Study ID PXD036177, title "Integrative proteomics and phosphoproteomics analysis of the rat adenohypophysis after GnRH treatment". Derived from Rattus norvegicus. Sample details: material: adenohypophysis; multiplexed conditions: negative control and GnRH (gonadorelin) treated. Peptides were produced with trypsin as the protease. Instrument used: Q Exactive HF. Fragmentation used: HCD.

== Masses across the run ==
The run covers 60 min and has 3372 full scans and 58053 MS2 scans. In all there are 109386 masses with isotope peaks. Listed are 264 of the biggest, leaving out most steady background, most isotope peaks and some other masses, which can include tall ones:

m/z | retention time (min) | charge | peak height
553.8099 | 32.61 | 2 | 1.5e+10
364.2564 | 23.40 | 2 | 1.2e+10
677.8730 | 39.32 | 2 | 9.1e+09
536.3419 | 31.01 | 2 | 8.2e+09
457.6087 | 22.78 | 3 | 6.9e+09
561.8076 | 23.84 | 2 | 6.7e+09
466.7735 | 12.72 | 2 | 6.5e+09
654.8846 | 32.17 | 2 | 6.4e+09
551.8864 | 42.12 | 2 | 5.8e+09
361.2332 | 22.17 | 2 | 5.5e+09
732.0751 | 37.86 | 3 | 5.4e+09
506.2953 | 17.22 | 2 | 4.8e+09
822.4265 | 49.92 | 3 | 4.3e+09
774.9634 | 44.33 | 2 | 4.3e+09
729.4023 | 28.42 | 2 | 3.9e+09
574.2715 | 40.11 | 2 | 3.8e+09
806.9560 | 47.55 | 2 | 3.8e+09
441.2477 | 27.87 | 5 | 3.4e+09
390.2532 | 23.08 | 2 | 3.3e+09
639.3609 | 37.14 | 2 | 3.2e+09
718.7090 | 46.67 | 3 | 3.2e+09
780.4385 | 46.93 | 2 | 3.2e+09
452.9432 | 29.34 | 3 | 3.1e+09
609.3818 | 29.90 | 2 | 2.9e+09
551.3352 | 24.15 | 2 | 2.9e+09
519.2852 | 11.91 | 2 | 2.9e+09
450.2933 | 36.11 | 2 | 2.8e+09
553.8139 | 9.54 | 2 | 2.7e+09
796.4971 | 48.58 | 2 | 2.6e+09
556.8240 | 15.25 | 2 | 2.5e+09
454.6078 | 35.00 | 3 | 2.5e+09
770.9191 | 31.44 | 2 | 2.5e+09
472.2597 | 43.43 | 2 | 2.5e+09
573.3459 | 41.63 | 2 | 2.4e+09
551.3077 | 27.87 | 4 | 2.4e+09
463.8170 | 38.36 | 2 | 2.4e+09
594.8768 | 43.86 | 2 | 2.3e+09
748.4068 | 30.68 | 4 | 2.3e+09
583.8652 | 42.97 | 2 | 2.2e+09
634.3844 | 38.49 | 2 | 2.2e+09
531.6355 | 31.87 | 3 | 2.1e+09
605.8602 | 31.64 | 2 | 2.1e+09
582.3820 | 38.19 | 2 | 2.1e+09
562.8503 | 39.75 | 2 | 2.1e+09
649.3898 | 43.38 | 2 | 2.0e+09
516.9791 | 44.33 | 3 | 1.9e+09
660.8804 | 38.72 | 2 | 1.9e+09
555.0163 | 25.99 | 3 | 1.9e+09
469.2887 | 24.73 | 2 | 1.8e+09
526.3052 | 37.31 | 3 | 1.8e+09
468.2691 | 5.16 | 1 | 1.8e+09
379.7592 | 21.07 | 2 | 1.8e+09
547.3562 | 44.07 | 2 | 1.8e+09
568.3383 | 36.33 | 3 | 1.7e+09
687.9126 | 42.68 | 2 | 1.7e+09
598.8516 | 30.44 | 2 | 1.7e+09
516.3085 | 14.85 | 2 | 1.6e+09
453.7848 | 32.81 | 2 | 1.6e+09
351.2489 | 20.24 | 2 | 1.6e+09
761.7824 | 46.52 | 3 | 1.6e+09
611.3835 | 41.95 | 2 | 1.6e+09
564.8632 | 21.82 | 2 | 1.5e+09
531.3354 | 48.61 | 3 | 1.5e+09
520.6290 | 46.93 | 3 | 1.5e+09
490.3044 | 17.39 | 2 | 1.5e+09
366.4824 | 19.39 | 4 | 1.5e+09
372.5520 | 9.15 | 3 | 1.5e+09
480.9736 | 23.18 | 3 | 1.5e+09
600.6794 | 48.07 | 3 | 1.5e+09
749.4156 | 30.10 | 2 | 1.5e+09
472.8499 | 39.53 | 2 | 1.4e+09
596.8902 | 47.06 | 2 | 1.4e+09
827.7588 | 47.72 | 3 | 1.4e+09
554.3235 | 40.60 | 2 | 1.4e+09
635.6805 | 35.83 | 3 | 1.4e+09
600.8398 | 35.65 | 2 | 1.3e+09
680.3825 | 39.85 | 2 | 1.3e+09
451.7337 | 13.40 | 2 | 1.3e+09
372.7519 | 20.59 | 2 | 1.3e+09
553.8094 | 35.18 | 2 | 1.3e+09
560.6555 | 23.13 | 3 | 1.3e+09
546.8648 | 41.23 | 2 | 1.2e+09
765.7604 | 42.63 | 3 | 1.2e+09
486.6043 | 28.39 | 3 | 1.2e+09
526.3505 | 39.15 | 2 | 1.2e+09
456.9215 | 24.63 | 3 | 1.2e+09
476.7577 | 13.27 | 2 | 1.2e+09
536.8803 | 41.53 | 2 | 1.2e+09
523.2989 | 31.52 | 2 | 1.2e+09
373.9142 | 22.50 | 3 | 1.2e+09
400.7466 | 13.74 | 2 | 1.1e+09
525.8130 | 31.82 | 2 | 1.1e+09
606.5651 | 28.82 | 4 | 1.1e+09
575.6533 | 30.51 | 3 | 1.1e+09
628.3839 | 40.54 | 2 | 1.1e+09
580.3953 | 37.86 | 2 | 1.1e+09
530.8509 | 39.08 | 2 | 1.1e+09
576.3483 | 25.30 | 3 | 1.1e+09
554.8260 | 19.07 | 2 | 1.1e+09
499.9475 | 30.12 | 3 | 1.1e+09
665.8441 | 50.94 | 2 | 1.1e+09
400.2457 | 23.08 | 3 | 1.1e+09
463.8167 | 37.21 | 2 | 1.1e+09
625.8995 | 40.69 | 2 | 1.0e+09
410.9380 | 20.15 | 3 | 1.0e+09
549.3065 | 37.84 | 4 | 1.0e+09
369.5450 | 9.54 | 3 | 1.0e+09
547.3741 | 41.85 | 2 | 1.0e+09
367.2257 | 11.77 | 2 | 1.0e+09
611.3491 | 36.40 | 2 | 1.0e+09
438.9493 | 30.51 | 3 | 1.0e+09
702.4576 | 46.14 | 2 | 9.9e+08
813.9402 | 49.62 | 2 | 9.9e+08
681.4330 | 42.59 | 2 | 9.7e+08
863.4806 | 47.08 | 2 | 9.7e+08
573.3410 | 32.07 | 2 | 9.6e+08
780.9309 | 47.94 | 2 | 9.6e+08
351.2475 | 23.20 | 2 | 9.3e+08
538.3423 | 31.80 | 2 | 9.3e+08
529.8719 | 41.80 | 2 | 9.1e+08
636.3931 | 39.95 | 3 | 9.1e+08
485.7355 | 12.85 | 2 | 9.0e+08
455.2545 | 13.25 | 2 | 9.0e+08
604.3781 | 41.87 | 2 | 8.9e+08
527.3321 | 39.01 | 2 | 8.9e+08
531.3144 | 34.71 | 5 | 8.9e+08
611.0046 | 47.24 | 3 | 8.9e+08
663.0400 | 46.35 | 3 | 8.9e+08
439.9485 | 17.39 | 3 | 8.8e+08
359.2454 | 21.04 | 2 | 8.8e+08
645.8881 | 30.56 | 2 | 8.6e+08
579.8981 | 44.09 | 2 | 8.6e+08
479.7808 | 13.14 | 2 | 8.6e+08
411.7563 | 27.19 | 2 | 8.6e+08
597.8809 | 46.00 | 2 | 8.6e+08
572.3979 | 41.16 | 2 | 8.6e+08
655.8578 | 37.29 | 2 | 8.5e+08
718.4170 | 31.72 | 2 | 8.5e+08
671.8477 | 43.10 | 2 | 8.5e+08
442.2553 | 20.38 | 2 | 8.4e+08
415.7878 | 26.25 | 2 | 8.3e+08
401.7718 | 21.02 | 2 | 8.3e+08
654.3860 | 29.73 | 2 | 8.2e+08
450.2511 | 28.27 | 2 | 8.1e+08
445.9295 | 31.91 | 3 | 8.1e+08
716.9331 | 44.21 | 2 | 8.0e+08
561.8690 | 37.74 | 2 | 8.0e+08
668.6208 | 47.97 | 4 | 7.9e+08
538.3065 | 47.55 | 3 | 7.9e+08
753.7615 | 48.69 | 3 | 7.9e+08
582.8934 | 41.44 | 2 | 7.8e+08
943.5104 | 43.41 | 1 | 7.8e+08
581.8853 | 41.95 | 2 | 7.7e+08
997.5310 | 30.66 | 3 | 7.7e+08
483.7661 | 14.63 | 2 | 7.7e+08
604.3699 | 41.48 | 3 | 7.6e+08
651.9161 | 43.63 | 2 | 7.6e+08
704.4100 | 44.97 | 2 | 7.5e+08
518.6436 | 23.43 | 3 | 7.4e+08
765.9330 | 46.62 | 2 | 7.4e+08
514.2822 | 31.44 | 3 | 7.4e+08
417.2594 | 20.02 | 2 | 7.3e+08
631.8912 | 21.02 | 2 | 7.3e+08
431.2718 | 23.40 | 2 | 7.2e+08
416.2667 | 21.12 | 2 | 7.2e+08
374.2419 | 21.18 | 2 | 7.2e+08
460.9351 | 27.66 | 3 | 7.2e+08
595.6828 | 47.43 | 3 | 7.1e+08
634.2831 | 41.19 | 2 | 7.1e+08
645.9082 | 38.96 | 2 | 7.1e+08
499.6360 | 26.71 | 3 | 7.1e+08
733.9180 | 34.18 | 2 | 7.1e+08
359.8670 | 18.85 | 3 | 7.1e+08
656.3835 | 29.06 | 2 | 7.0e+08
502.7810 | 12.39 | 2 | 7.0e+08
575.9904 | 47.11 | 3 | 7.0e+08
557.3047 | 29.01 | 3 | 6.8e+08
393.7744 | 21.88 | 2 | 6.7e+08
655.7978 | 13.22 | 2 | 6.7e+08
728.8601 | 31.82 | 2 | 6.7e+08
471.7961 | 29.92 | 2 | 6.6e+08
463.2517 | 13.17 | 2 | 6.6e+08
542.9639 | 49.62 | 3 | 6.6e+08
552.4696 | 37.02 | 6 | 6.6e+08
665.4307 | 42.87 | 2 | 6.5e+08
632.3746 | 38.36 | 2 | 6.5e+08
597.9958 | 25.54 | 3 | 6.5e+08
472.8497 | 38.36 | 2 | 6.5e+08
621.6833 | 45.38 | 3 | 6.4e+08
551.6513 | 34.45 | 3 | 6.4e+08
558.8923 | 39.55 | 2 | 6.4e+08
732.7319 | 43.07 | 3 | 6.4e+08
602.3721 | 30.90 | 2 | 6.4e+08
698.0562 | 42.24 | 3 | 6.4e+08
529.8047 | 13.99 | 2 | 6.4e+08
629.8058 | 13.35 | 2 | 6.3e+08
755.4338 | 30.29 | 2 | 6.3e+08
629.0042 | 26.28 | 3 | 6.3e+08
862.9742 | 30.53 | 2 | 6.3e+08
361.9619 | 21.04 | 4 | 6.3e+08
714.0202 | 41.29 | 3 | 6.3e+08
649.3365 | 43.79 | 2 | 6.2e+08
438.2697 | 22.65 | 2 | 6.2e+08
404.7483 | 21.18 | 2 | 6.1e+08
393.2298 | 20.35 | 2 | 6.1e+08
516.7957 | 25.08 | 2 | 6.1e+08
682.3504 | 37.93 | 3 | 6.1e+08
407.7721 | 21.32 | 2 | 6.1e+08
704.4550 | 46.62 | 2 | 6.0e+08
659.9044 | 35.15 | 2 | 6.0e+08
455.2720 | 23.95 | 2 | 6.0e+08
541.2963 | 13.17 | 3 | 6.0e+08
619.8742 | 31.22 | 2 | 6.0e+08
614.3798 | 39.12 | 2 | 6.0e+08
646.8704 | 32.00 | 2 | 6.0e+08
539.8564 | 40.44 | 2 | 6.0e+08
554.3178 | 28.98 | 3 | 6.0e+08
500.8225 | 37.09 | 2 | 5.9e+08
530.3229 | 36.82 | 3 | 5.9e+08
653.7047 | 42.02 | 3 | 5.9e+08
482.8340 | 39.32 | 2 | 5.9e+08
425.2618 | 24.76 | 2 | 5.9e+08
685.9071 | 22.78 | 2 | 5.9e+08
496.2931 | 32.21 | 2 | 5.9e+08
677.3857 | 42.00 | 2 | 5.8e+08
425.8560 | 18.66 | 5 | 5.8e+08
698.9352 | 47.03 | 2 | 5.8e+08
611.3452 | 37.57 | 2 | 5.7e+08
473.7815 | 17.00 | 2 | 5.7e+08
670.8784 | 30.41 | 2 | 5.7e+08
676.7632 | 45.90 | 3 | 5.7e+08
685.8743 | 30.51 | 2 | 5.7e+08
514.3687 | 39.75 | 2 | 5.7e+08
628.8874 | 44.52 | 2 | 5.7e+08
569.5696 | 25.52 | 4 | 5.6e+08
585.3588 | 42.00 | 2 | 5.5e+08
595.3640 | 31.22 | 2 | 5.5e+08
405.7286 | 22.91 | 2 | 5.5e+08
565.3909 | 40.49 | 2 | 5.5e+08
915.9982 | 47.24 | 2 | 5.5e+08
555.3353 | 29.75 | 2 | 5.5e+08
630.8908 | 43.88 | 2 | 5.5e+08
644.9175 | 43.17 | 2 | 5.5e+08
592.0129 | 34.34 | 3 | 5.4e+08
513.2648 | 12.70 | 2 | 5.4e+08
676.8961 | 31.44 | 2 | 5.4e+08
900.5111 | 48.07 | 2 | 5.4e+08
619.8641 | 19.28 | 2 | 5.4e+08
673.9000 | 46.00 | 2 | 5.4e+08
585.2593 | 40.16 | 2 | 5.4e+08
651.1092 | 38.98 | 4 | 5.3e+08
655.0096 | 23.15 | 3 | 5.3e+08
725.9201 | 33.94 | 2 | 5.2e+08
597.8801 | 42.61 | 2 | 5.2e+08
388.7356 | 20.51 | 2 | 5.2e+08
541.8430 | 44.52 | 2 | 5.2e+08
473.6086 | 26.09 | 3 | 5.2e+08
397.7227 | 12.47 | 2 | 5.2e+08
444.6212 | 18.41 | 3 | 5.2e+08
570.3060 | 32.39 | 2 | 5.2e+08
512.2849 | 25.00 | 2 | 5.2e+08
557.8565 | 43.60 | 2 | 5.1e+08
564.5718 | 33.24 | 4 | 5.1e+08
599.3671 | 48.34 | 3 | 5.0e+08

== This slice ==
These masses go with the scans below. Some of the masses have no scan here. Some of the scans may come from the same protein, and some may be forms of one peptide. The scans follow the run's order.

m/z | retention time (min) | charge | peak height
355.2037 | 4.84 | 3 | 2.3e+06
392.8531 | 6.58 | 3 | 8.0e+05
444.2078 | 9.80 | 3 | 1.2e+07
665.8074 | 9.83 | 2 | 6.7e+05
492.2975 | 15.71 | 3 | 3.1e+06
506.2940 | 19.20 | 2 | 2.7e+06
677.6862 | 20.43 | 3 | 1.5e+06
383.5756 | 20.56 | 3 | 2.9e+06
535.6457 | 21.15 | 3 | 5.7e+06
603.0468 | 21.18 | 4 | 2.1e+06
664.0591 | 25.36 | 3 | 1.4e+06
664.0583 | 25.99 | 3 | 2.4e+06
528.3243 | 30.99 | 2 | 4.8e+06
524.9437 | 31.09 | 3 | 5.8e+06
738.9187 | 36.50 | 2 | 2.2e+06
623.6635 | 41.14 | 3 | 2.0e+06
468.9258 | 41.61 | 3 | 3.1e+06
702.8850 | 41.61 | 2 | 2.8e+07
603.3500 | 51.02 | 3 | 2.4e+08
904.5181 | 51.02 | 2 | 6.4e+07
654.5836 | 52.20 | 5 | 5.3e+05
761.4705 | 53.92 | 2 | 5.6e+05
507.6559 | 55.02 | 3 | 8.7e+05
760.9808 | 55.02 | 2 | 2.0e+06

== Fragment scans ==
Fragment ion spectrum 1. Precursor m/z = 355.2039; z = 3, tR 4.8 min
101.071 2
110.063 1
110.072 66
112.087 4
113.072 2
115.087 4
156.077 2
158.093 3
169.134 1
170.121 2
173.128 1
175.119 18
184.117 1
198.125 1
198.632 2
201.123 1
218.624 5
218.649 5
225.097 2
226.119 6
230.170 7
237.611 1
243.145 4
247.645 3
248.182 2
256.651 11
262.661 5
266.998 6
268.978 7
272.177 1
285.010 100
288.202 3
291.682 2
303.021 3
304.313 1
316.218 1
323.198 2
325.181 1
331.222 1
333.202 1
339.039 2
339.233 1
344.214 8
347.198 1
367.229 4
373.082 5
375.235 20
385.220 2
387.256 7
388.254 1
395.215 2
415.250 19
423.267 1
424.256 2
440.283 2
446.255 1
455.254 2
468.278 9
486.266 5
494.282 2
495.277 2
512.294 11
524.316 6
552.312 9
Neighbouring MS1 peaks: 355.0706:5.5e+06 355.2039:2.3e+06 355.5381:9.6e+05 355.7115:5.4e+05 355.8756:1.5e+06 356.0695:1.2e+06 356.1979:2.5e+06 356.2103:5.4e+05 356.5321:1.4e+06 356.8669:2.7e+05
What each peak is: y1 at 175.119, y2 at 288.202, y3 at 375.235, y4 at 512.294, y4^2 at 256.651, y5^2 at 325.181, b1 at 344.214, b2 at 415.250, b3 at 552.312, y1-NH3 at 158.093, y4-H2O at 494.282, y4-H2O^2 at 247.645, a1 at 316.218, a2 at 387.256, a3 at 524.316, SI-CO internal at 173.128, SI internal at 201.123, HS internal at 225.097, imm. H at 110.072, imm. R-NH3 at 112.087, intact tag at 230.170
Ranking:
1) [+229.1629]-NAHHSIR | firm, 99%

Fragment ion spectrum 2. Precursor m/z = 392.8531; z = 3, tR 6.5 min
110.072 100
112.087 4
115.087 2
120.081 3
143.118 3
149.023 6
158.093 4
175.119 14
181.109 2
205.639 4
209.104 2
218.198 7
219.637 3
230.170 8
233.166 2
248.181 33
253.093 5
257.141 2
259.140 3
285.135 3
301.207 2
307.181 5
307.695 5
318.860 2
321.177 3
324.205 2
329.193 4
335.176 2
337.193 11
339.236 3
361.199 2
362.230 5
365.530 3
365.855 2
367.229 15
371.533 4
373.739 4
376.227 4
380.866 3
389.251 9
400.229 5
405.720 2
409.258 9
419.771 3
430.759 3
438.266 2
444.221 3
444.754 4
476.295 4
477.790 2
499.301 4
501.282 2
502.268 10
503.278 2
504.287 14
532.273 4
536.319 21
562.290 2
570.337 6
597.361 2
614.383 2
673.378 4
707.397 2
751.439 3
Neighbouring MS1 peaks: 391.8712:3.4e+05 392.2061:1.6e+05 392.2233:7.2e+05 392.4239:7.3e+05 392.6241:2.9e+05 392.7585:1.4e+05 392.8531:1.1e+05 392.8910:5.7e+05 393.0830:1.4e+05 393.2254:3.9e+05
What each peak is: y1 at 175.119, b3 at 532.273, b4^2 at 335.176, y1-NH3 at 158.093, y3-CH4SO at 329.193, y4-CH4SO at 444.221, b2-H2O at 400.229, a3 at 504.287, imm. H at 110.072, imm. R-NH3 at 112.087, intact tag at 230.170
Ranking:
1) [+229.1629]-MGNHDM[+15.9949]AR | fair, 70%

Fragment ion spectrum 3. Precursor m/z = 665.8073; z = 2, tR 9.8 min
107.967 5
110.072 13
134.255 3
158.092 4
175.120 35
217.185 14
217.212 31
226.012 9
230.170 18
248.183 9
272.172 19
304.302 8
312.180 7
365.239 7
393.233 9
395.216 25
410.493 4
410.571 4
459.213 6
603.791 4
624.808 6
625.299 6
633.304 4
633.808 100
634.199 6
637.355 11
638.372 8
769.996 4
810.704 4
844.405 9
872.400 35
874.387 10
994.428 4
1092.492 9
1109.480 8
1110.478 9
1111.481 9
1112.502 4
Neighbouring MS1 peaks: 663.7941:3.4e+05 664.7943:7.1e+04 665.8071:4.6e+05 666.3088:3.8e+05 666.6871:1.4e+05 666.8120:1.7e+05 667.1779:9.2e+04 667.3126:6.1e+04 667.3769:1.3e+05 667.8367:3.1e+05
What each peak is: y1 at 175.120, y2 at 312.180, y3 at 459.213, b1 at 393.233, b5 at 872.400, y1-NH3 at 158.092, y3-CH4SO at 395.216, y7-CH4SO at 874.387, b7-CH4SO at 1092.492, a1 at 365.239, a5 at 844.405, p-CH4SO^2 at 633.808, imm. H at 110.072, intact tag at 230.170
Ranking:
1) [+229.1629]-YYNSDM[+15.9949]HR | good, 95%

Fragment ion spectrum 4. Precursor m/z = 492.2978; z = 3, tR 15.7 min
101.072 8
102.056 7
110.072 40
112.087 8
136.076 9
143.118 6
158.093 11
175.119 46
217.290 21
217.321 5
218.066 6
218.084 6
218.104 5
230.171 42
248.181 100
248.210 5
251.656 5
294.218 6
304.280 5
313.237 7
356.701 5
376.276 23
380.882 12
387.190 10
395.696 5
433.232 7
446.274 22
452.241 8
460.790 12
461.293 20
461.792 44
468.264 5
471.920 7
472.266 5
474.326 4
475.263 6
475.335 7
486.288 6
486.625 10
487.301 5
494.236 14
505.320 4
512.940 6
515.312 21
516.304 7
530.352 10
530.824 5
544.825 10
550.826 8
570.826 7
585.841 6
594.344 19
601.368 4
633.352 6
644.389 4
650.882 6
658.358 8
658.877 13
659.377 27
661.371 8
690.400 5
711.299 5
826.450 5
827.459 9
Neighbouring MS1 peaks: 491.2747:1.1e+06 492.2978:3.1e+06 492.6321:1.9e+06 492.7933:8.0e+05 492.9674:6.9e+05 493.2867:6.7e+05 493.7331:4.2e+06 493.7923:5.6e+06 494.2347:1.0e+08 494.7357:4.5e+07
What each peak is: y1 at 175.119, y4 at 446.274, b1^2 at 294.218, b5^2 at 515.312, b6^2 at 550.826, b7^2 at 594.344, b8^2 at 650.882, y1-NH3 at 158.093, p-H2O^3 at 486.288, p-NH3^3 at 486.625, imm. R-NH3 at 112.087, intact tag at 230.171
Ranking:
1) [+229.1629]-K[+229.1629]VNNDASLR | good, 95%

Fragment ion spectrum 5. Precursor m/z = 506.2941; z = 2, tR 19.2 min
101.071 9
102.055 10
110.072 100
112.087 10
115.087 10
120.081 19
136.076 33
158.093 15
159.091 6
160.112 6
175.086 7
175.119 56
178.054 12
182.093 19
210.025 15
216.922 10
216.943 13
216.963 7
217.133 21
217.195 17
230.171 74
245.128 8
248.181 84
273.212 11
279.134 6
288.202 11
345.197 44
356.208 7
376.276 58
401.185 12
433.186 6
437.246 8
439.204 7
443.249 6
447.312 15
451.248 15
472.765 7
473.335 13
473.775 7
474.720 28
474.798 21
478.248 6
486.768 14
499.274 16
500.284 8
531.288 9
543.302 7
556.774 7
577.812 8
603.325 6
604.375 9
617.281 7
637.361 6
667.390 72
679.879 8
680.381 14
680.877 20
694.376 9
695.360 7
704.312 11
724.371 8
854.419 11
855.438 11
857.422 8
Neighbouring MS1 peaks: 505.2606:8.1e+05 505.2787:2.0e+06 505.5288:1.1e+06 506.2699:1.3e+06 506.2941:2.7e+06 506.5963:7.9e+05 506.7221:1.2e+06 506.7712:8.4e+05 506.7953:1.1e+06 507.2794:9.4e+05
What each peak is: no assignments
Ranking: unknown

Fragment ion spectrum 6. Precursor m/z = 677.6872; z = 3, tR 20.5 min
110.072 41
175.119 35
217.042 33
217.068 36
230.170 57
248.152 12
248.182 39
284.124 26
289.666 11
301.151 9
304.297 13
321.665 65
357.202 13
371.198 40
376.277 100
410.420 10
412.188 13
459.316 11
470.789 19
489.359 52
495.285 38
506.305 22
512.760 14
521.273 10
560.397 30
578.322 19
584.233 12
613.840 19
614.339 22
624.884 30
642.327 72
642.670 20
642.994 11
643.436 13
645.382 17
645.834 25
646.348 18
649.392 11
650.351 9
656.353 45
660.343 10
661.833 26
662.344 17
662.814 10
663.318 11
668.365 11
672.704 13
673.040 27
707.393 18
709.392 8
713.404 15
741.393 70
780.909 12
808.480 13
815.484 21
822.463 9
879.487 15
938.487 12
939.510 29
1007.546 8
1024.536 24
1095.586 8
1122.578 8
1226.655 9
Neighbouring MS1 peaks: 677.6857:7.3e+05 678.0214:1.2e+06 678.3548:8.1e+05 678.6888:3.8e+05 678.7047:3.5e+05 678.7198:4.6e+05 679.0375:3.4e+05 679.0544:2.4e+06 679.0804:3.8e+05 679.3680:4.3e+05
What each peak is: y1 at 376.277, y2 at 489.359, y3 at 560.397, y5 at 822.463, y6 at 879.487, y7 at 1007.546, y8 at 1122.578, y10^2 at 645.834, b3 at 495.285, b3^2 at 248.152, b4 at 642.327, b4^2 at 321.665, b5 at 741.393, b5^2 at 371.198, b8^2 at 512.760, b11^2 at 662.814, y4-CH4SO at 643.436, y6-CH4SO at 815.484, y10-CH4SO at 1226.655, a5 at 713.404, p-CH4SO^3 at 656.353, PAD internal at 284.124, PADQGD internal at 584.233, imm. H at 110.072, intact tag at 230.170, b11^2 13C at 663.318
Ranking:
1) [+229.1629]-AGHM[+15.9949]VPADQGDM[+15.9949]ALK[+229.1629] | firm, 99%

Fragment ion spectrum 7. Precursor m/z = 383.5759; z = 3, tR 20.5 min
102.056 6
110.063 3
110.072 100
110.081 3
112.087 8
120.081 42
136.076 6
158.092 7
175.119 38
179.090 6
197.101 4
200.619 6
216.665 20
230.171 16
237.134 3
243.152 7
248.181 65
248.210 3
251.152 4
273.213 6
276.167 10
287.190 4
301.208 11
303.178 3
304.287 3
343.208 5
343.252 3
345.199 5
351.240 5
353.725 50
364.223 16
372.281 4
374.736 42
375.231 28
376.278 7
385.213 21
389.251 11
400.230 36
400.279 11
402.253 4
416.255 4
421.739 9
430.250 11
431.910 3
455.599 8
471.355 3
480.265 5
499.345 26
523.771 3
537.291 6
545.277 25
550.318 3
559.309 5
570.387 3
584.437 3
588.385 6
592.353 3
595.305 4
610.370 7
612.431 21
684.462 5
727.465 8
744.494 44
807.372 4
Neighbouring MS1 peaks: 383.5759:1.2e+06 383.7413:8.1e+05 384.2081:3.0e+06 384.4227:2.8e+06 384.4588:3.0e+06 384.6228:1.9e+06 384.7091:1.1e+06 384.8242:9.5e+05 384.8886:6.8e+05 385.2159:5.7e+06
What each peak is: y1 at 175.119, y2 at 303.178, y3 at 400.230, y3^2 at 200.619, y4 at 537.291, y6^2 at 375.231, b1 at 287.190, b2 at 400.279, b3 at 499.345, b4 at 612.431, y1-NH3 at 158.092, a2 at 372.281, a3 at 471.355, a4 at 584.437, imm. H at 110.072, imm. R-NH3 at 112.087, intact tag at 230.171
Ranking:
1) [+229.1629]-GIVLHPQR | firm, 99%

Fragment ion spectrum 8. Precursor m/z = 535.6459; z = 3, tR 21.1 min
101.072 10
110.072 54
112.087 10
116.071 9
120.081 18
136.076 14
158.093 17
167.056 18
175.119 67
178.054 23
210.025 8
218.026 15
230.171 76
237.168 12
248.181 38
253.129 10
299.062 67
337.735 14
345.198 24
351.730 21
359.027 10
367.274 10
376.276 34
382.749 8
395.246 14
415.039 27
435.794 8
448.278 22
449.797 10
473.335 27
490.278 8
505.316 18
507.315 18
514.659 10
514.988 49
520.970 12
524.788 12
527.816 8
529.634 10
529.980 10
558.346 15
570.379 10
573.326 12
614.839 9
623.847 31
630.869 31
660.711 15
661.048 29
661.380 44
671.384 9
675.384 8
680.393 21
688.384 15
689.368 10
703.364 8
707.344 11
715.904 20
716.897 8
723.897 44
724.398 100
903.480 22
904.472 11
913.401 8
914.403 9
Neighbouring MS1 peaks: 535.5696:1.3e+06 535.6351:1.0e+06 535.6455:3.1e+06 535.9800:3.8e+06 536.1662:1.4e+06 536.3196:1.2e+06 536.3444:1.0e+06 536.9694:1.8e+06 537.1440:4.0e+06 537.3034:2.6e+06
What each peak is: y1 at 175.119, y6 at 707.344, y8 at 903.480, y9^2 at 630.869, b1 at 345.198, b2^2 at 351.730, b4^2 at 449.797, b6^2 at 573.326, b7^2 at 623.847, b8^2 at 680.393, b9^2 at 715.904, y1-NH3 at 158.093, b7-H2O^2 at 614.839, b8-H2O^2 at 671.384, p-H2O^3 at 529.634, p-NH3^3 at 529.980, imm. R-NH3 at 112.087, intact tag at 230.171
Ranking:
1) [+229.1629]-DK[+229.1629]PVSC[+57.0215]TLAR | firm, 99%

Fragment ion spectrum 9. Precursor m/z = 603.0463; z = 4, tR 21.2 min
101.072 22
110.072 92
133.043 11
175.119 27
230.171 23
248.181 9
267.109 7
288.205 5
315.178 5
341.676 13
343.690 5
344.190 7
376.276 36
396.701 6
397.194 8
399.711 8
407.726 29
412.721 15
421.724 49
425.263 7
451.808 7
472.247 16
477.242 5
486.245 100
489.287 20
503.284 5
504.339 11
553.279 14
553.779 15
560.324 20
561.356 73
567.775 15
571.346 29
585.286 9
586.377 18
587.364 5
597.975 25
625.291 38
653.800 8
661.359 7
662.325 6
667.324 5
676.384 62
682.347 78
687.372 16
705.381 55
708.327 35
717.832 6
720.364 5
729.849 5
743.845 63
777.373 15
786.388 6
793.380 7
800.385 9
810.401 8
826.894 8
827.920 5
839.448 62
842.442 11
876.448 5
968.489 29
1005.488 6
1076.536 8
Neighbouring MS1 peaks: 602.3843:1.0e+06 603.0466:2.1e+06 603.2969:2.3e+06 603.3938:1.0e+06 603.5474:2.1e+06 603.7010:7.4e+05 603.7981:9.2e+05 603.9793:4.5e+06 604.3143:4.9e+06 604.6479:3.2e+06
What each peak is: y1 at 175.119, y2 at 288.205, y3 at 425.263, y4 at 585.286, y5 at 682.347, y5^2 at 341.676, y6 at 810.401, y11^2 at 667.324, b3 at 489.287, b4 at 560.324, b5 at 720.364, b6 at 777.373, b7 at 876.448, b8 at 1005.488, b9 at 1076.536, b12^2 at 708.327, b13^2 at 743.845, b14^2 at 800.385, y6-NH3 at 793.380, y6-NH3^2 at 397.194, imm. Q at 101.072, imm. H at 110.072, imm. C(cam) at 133.043, intact tag at 230.171
Ranking:
1) [+229.1629]-STAAC[+57.0215]GVEAHSDAIQPC[+57.0215]HIR | firm, 99%

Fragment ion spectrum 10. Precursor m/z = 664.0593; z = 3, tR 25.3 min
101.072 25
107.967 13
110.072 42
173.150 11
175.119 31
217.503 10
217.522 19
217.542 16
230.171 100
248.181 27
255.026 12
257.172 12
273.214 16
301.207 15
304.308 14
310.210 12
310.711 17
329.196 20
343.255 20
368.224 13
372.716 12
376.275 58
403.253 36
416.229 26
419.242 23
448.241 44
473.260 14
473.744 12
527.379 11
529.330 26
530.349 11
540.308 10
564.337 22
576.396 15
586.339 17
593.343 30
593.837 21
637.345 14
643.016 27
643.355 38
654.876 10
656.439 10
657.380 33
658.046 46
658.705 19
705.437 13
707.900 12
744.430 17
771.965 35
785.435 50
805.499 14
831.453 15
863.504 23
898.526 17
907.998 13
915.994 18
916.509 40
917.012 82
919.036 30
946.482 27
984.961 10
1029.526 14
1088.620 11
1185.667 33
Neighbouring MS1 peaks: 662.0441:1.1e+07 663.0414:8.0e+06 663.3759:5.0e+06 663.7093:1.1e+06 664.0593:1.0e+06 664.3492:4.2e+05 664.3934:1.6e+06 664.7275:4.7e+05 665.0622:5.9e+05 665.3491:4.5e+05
What each peak is: y1 at 376.275, y3 at 576.396, y4 at 705.437, y6 at 863.504, y8 at 1088.620, y9 at 1185.667, y9^2 at 593.343, y10^2 at 771.965, b1 at 448.241, b2 at 805.499, b2^2 at 403.253, b5^2 at 564.337, b8^2 at 707.900, p-H2O^3 at 658.046, imm. Q at 101.072, intact tag at 230.171
Ranking:
1) [+229.1629]-W[+31.9898]K[+229.1629]PPQGTESIK[+229.1629] | good, 90%

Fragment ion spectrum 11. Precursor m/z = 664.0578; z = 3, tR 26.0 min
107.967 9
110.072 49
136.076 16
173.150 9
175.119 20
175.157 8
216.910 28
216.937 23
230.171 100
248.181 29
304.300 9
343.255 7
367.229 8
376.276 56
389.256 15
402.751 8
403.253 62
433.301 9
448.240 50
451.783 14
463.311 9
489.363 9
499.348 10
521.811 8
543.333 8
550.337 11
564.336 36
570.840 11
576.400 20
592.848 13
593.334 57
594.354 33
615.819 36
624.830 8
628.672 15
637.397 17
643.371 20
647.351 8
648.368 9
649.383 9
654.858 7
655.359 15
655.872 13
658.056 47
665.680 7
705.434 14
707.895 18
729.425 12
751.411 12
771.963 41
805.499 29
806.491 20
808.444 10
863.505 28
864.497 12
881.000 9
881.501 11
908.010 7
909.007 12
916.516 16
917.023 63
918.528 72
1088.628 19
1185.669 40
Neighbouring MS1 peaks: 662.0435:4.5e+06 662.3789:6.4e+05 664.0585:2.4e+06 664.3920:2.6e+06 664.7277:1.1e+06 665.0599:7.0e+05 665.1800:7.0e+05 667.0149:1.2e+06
The same precursor as scan 10. Shared peaks include scan 10's y1, y3, y4, y6, y8, y9, y9^2 and y10^2.
What each peak is: y1 at 376.276, y2 at 489.363, y3 at 576.400, y4 at 705.434, y5 at 806.491, y6 at 863.505, y8 at 1088.628, y9 at 1185.669, y9^2 at 593.334, y10^2 at 771.963, b1 at 448.240, b2 at 805.499, b2^2 at 403.253, b3^2 at 451.783, b5^2 at 564.336, b6^2 at 592.848, b7^2 at 643.371, b8^2 at 707.895, b9^2 at 751.411, p-H2O^3 at 658.056, intact tag at 230.171
Ranking:
1) [+229.1629]-W[+31.9898]K[+229.1629]PPQGTESIK[+229.1629] | good, 90%

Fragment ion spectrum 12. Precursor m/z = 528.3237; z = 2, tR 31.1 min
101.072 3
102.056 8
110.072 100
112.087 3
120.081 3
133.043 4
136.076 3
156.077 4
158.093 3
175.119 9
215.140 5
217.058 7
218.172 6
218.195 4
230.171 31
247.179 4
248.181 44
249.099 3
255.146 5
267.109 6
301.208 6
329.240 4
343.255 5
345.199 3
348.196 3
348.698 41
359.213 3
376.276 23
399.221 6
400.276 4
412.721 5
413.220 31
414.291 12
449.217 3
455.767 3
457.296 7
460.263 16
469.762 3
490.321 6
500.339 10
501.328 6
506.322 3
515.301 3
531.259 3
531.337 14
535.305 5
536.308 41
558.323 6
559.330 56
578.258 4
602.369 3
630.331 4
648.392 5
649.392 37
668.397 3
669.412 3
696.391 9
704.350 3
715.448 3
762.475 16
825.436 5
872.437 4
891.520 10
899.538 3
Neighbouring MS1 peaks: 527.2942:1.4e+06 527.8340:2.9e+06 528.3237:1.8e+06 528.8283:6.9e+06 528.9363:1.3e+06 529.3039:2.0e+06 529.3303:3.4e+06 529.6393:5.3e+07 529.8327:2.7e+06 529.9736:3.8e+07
What each peak is: no assignments
Ranking: unidentified

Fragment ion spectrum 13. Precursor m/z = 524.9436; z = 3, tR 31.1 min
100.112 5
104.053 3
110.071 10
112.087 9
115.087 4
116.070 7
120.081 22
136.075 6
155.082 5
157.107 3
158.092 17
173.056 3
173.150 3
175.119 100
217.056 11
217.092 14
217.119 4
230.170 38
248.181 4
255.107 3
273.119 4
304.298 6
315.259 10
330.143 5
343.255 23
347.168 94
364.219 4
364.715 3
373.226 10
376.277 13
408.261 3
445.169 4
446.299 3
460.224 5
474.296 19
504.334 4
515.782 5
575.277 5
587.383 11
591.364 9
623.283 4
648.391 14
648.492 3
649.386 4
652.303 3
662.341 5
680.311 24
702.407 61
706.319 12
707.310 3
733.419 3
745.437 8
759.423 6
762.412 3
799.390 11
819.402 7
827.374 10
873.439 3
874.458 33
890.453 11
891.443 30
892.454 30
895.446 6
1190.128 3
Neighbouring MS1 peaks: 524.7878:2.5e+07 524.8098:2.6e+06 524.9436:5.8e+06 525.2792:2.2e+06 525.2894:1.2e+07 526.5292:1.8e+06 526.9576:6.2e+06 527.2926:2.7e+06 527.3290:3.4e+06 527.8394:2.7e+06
What each peak is: y1 at 376.277, y2 at 504.334, y3 at 591.364, y4 at 648.391, y5 at 745.437, y5^2 at 373.226, b2 at 460.224, b3 at 623.283, b4 at 680.311, b5 at 827.374, y5-H2O^2 at 364.219, y5-NH3^2 at 364.715, imm. F at 120.081, imm. Y at 136.075, intact tag at 230.170
Ranking:
1) [+229.1629]-DDYGFPGSQK[+229.1629] picked at isotope +1 | firm, 99%

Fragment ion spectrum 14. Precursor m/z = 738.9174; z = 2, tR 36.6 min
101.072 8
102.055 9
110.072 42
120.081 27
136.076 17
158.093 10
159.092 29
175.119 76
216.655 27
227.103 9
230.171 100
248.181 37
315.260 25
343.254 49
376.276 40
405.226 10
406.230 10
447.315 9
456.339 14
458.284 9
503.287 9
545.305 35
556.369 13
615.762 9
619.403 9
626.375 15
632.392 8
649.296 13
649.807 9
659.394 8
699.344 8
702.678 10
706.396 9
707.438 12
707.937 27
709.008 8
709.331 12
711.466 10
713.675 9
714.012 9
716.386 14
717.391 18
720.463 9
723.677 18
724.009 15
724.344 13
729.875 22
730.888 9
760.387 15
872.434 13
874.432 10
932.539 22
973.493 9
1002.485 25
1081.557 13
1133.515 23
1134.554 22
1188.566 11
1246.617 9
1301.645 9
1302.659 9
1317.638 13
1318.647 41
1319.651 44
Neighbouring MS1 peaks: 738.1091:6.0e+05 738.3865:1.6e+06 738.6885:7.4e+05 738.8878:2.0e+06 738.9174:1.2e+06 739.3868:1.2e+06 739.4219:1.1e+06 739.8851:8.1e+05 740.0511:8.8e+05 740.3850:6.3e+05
What each peak is: y1 at 175.119, y5 at 545.305, b1 at 343.254, b2 at 456.339, b3 at 619.403, b6 at 932.539, y1-NH3 at 158.093, a1 at 315.260, imm. Y at 136.076, intact tag at 230.171
Ranking:
1) [+229.1629]-ILYTPDTPATR | firm, 99%

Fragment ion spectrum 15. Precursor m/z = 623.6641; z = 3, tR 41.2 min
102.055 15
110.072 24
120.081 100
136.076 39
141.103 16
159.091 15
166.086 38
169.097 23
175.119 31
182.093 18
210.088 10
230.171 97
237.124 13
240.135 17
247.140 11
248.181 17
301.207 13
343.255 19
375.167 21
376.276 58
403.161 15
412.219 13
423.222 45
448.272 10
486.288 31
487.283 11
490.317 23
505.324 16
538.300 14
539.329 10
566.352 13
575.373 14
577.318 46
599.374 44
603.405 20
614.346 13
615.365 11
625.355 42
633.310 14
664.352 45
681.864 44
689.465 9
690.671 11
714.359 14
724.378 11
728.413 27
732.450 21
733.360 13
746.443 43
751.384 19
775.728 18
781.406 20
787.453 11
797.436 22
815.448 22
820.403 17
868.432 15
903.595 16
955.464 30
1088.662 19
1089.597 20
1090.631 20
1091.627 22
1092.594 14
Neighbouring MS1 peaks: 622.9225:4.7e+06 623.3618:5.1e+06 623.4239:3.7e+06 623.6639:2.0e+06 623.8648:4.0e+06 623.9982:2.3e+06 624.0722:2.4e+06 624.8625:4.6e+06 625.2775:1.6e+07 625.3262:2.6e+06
What each peak is: y1 at 175.119, y4 at 538.300, y5 at 724.378, y6 at 781.406, y7 at 868.432, y8 at 955.464, b2 at 486.288, b3 at 599.374, b4 at 728.413, b5 at 815.448, b5-H2O at 797.436, a5 at 787.453, imm. E at 102.055, imm. Y at 136.076, imm. W at 159.091, intact tag at 230.171
Ranking:
1) [+229.1629]-QQLESVSSGWTVYR | firm, 99%

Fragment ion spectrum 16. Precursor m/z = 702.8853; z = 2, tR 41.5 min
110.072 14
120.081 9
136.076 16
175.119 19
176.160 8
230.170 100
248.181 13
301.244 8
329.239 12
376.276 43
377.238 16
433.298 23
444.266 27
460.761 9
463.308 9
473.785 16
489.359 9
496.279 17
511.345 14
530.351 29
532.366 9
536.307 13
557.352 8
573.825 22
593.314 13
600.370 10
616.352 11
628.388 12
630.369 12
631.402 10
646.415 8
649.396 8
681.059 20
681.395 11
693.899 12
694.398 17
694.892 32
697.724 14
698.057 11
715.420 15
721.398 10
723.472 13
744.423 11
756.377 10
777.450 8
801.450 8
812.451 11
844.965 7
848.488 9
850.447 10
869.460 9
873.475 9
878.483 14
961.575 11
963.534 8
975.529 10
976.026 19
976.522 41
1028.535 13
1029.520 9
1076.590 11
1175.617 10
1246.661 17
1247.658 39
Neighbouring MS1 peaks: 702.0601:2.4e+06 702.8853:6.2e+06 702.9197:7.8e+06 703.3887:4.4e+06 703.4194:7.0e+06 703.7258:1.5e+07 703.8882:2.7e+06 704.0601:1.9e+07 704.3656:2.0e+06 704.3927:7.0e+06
What each peak is: y1 at 376.276, y2 at 536.307, y3 at 649.396, y4 at 812.451, y6 at 1028.535, b1 at 377.238, b3 at 593.314, b4 at 756.377, b5 at 869.460, imm. F at 120.081, imm. Y at 136.076, intact tag at 230.170
Ranking:
1) [+229.1629]-FSEYLC[+57.0215]K[+229.1629] | firm, 99%

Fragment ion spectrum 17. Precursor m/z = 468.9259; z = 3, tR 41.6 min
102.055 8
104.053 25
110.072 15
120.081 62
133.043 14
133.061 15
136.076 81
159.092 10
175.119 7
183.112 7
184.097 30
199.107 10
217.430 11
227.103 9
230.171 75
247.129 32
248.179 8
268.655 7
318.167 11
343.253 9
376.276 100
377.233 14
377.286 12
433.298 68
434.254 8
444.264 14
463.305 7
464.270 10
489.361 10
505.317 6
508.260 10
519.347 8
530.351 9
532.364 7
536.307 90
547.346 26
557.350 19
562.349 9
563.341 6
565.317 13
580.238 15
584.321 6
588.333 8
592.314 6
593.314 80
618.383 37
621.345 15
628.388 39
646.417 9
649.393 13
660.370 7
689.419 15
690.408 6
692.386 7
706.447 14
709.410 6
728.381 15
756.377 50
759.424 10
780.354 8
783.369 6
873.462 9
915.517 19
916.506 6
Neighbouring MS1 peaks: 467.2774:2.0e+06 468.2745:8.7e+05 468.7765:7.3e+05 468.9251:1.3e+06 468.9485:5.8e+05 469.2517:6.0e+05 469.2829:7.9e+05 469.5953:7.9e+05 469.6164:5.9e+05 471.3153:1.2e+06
The same neutral mass as scan 16, at another charge and at about the same time. Recurring here: that scan's b3, b4, y1, y2 and y3.
What each peak is: y1 at 376.276, y2 at 536.307, y2^2 at 268.655, y3 at 649.393, b2 at 464.270, b3 at 593.314, b4 at 756.377, a3 at 565.317, a4 at 728.381, imm. E at 102.055, imm. F at 120.081, imm. C(cam) at 133.043, imm. Y at 136.076, intact tag at 230.171
Ranking:
1) [+229.1629]-FSEYLC[+57.0215]K[+229.1629] | firm, 99%

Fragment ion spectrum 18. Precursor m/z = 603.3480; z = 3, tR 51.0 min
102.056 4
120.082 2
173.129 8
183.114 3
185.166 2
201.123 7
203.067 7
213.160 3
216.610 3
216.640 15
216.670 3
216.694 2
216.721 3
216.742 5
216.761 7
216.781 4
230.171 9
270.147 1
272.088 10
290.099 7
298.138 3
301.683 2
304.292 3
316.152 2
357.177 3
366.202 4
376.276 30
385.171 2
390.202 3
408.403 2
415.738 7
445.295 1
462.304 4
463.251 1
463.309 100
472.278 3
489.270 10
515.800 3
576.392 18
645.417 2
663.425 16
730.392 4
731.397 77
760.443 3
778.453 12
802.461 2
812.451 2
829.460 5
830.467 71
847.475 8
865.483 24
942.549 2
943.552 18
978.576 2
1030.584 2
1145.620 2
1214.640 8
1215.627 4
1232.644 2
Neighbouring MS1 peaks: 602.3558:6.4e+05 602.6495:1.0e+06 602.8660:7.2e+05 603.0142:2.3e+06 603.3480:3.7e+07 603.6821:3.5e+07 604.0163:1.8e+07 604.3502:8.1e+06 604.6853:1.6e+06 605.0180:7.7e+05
What each peak is: y1 at 376.276, y2 at 463.309, y3 at 576.392, y4 at 663.425, y5 at 778.453, y6 at 865.483, y7 at 978.576, b1 at 390.202, b2 at 489.270, b4 at 731.397, b5 at 830.467, b6 at 943.552, b7 at 1030.584, b8 at 1145.620, b9 at 1232.644, y2-H2O at 445.295, y4-H2O at 645.417, y5-H2O at 760.443, y6-H2O at 847.475, b5-H2O at 812.451, b9-H2O at 1214.640, IS-CO internal at 173.129, IS-H2O internal at 183.114, VL-CO internal at 185.166, IS internal at 201.123, SD internal at 203.067, VL internal at 213.160, SDS-H2O internal at 272.088, SDS internal at 290.099, ISD-H2O internal at 298.138, ISD internal at 316.152, imm. E at 102.056, intact tag at 230.171
Ranking:
1) [+229.1629]-C[+57.0215]VLEVISDSLSK[+229.1629] | firm, 99%

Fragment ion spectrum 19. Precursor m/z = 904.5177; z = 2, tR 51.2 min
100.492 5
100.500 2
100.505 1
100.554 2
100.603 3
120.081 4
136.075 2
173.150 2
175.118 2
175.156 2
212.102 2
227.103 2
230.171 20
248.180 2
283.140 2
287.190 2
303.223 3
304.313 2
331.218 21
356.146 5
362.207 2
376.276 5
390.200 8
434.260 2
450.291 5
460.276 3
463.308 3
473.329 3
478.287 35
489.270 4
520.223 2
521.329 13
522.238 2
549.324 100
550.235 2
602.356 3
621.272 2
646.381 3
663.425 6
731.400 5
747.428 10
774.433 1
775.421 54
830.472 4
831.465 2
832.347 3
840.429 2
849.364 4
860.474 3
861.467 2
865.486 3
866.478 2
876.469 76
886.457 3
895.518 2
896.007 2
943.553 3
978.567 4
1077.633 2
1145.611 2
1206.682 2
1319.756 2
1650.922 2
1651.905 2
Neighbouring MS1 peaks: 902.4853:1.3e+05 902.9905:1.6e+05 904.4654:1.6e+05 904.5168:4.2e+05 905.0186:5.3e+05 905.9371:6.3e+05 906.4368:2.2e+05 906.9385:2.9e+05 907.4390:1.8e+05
The same neutral mass as scan 18, at another charge and at about the same time. Shared peaks include scan 18's b5, b6, b8, y1, y2, y4, y6 and y7.
What each peak is: y1 at 376.276, y2 at 463.308, y4 at 663.425, y6 at 865.486, y7 at 978.567, y8 at 1077.633, y9 at 1206.682, y10 at 1319.756, b1 at 390.200, b2 at 489.270, b3 at 602.356, b4 at 731.400, b5 at 830.472, b6 at 943.553, b8 at 1145.611, a1 at 362.207, p-H2O^2 at 895.518, p-NH3^2 at 896.007, intact tag at 230.171
Ranking:
1) [+229.1629]-C[+57.0215]VLEVISDSLSK[+229.1629] | good, 90%

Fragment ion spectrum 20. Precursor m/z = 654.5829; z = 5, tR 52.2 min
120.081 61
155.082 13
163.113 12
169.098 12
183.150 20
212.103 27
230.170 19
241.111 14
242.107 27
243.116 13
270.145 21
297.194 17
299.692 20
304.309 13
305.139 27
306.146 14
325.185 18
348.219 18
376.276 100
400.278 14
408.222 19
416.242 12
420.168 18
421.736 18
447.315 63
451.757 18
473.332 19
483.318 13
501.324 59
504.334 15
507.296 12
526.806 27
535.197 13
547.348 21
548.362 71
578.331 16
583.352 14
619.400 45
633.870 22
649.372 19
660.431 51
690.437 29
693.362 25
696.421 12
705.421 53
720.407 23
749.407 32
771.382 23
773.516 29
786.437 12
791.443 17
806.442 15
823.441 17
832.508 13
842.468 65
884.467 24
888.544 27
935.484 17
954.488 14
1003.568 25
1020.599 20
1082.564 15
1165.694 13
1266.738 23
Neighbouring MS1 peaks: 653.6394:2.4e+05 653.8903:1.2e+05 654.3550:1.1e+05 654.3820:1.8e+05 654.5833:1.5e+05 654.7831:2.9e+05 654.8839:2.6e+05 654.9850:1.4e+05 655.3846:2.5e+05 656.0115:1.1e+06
What each peak is: y1 at 376.276, y2 at 447.315, y3 at 548.362, y4 at 619.400, y5 at 690.437, y7 at 832.508, y14^2 at 705.421, b2 at 400.278, b3 at 501.324, b6 at 842.468, b9 at 1165.694, b10 at 1266.738, y14-H2O^2 at 696.421, b3-H2O at 483.318, a3 at 473.332, PGG internal at 212.103, TPA internal at 270.145, PGGL internal at 325.185, PPAAA internal at 408.222, PPAAAV internal at 507.296, intact tag at 230.170
Ranking:
1) [+229.1629]-AVTPPM[+15.9949]PLLTPATPGGLPPAAAVAAAAATAK[+229.1629] | good, 90%

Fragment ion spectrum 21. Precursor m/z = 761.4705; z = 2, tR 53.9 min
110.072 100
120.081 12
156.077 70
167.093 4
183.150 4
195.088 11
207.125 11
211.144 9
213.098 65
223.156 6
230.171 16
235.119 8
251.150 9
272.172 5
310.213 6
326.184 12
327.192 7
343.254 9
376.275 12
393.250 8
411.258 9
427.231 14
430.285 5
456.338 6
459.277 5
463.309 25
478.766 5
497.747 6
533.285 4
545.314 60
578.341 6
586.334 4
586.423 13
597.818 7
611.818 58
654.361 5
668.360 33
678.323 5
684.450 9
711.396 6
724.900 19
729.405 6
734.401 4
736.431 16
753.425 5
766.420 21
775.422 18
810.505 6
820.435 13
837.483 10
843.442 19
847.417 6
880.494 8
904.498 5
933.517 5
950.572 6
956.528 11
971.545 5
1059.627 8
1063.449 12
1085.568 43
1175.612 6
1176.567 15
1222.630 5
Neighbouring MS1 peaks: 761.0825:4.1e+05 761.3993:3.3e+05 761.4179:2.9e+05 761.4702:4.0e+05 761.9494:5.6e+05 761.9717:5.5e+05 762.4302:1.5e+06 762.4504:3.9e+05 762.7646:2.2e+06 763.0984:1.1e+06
What each peak is: y1 at 376.275, y2 at 463.309, b1 at 343.254, b2 at 456.338, b4 at 684.450, b7 at 1059.627, imm. F at 120.081, intact tag at 230.171
Ranking:
1) [+229.1629]-LILDFLN[+0.9840]SK[+229.1629] | fair, 75%

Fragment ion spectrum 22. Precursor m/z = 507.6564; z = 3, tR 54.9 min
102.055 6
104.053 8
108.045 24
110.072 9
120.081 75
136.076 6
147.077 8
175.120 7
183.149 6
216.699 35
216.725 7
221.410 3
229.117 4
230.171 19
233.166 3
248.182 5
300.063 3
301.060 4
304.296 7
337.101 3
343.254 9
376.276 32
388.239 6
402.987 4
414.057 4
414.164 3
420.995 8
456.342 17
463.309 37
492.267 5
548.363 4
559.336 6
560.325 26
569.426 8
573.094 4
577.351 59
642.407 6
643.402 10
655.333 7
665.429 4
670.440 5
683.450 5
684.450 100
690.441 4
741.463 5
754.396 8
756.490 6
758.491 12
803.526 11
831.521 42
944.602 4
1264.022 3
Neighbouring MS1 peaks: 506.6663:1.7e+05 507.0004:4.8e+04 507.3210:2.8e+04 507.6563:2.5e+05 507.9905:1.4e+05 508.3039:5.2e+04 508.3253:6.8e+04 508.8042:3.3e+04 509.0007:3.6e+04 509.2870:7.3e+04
What each peak is: y1 at 376.276, y2 at 463.309, y3 at 577.351, y4 at 690.441, b1 at 343.254, b2 at 456.342, b3 at 569.426, b4 at 684.450, b5 at 831.521, b6 at 944.602, y3-H2O at 559.336, y3-NH3 at 560.325, a5 at 803.526, LD internal at 229.117, imm. F at 120.081, intact tag at 230.171
Ranking:
1) [+229.1629]-LILDFLNSK[+229.1629] | firm, 99%

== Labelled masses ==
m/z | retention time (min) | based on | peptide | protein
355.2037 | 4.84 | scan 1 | [+229.1629]-NAHHSIR | Ints7
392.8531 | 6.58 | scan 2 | [+229.1629]-MGNHDM[+15.9949]AR (uncertain) | Ints7, if the peptide is right
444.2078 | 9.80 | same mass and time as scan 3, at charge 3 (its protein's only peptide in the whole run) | [+229.1629]-YYNSDM[+15.9949]HR | Srm (rests on one peptide)
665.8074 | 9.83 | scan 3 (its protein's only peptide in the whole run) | [+229.1629]-YYNSDM[+15.9949]HR | Srm (rests on one peptide)
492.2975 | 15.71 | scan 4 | [+229.1629]-K[+229.1629]VNNDASLR | Ccdc88a
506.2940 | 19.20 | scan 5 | unassigned | -
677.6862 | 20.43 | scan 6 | [+229.1629]-AGHM[+15.9949]VPADQGDM[+15.9949]ALK[+229.1629] | Scpep1
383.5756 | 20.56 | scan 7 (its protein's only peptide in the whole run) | [+229.1629]-GIVLHPQR | Lrp2 (rests on one peptide)
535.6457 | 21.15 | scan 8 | [+229.1629]-DK[+229.1629]PVSC[+57.0215]TLAR | Ccdc88a
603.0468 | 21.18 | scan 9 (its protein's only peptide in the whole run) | [+229.1629]-STAAC[+57.0215]GVEAHSDAIQPC[+57.0215]HIR | Supt3h (rests on one peptide)
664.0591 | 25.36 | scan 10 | [+229.1629]-W[+31.9898]K[+229.1629]PPQGTESIK[+229.1629] | Puf60
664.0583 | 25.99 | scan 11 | [+229.1629]-W[+31.9898]K[+229.1629]PPQGTESIK[+229.1629] | Puf60
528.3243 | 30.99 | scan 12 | unassigned | -
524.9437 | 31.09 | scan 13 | [+229.1629]-DDYGFPGSQK[+229.1629] picked at isotope +1 | Wnk1
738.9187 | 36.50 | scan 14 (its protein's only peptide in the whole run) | [+229.1629]-ILYTPDTPATR | Abca1 (rests on one peptide)
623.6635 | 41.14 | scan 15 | [+229.1629]-QQLESVSSGWTVYR | Ints7
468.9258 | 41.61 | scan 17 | [+229.1629]-FSEYLC[+57.0215]K[+229.1629] | Cog4
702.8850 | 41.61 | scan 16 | [+229.1629]-FSEYLC[+57.0215]K[+229.1629] | Cog4
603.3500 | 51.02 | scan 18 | [+229.1629]-C[+57.0215]VLEVISDSLSK[+229.1629] | Chga
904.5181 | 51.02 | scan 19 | [+229.1629]-C[+57.0215]VLEVISDSLSK[+229.1629] | Chga
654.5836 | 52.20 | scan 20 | [+229.1629]-AVTPPM[+15.9949]PLLTPATPGGLPPAAAVAAAAATAK[+229.1629] | Puf60
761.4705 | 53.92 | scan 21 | [+229.1629]-LILDFLN[+0.9840]SK[+229.1629] (uncertain) | Wdr47, if the peptide is right
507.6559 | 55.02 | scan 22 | [+229.1629]-LILDFLNSK[+229.1629] | Wdr47
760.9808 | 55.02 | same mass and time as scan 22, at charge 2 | [+229.1629]-LILDFLNSK[+229.1629] | Wdr47

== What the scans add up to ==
- Scans 1 and 15: 2 peptides of Integrator complex subunit 7 (Ints7, A0ABK0LTG8). These scans cover residues 146-152 and 523-536 of its 975 residues. Scan 2 may belong here too.
- Scans 4 and 8: 2 peptides of Coiled coil domain containing 88A (Ccdc88a, A0ABK0LW68). These scans cover residues 67-75 and 1726-1735 of its 2016 residues.
- Scans 10, 11 and 20: 2 peptides of Poly(U)-binding-splicing factor PUF60 (Puf60, Q9WV25). These scans cover residues 38-48 and 307-337 of its 564 residues.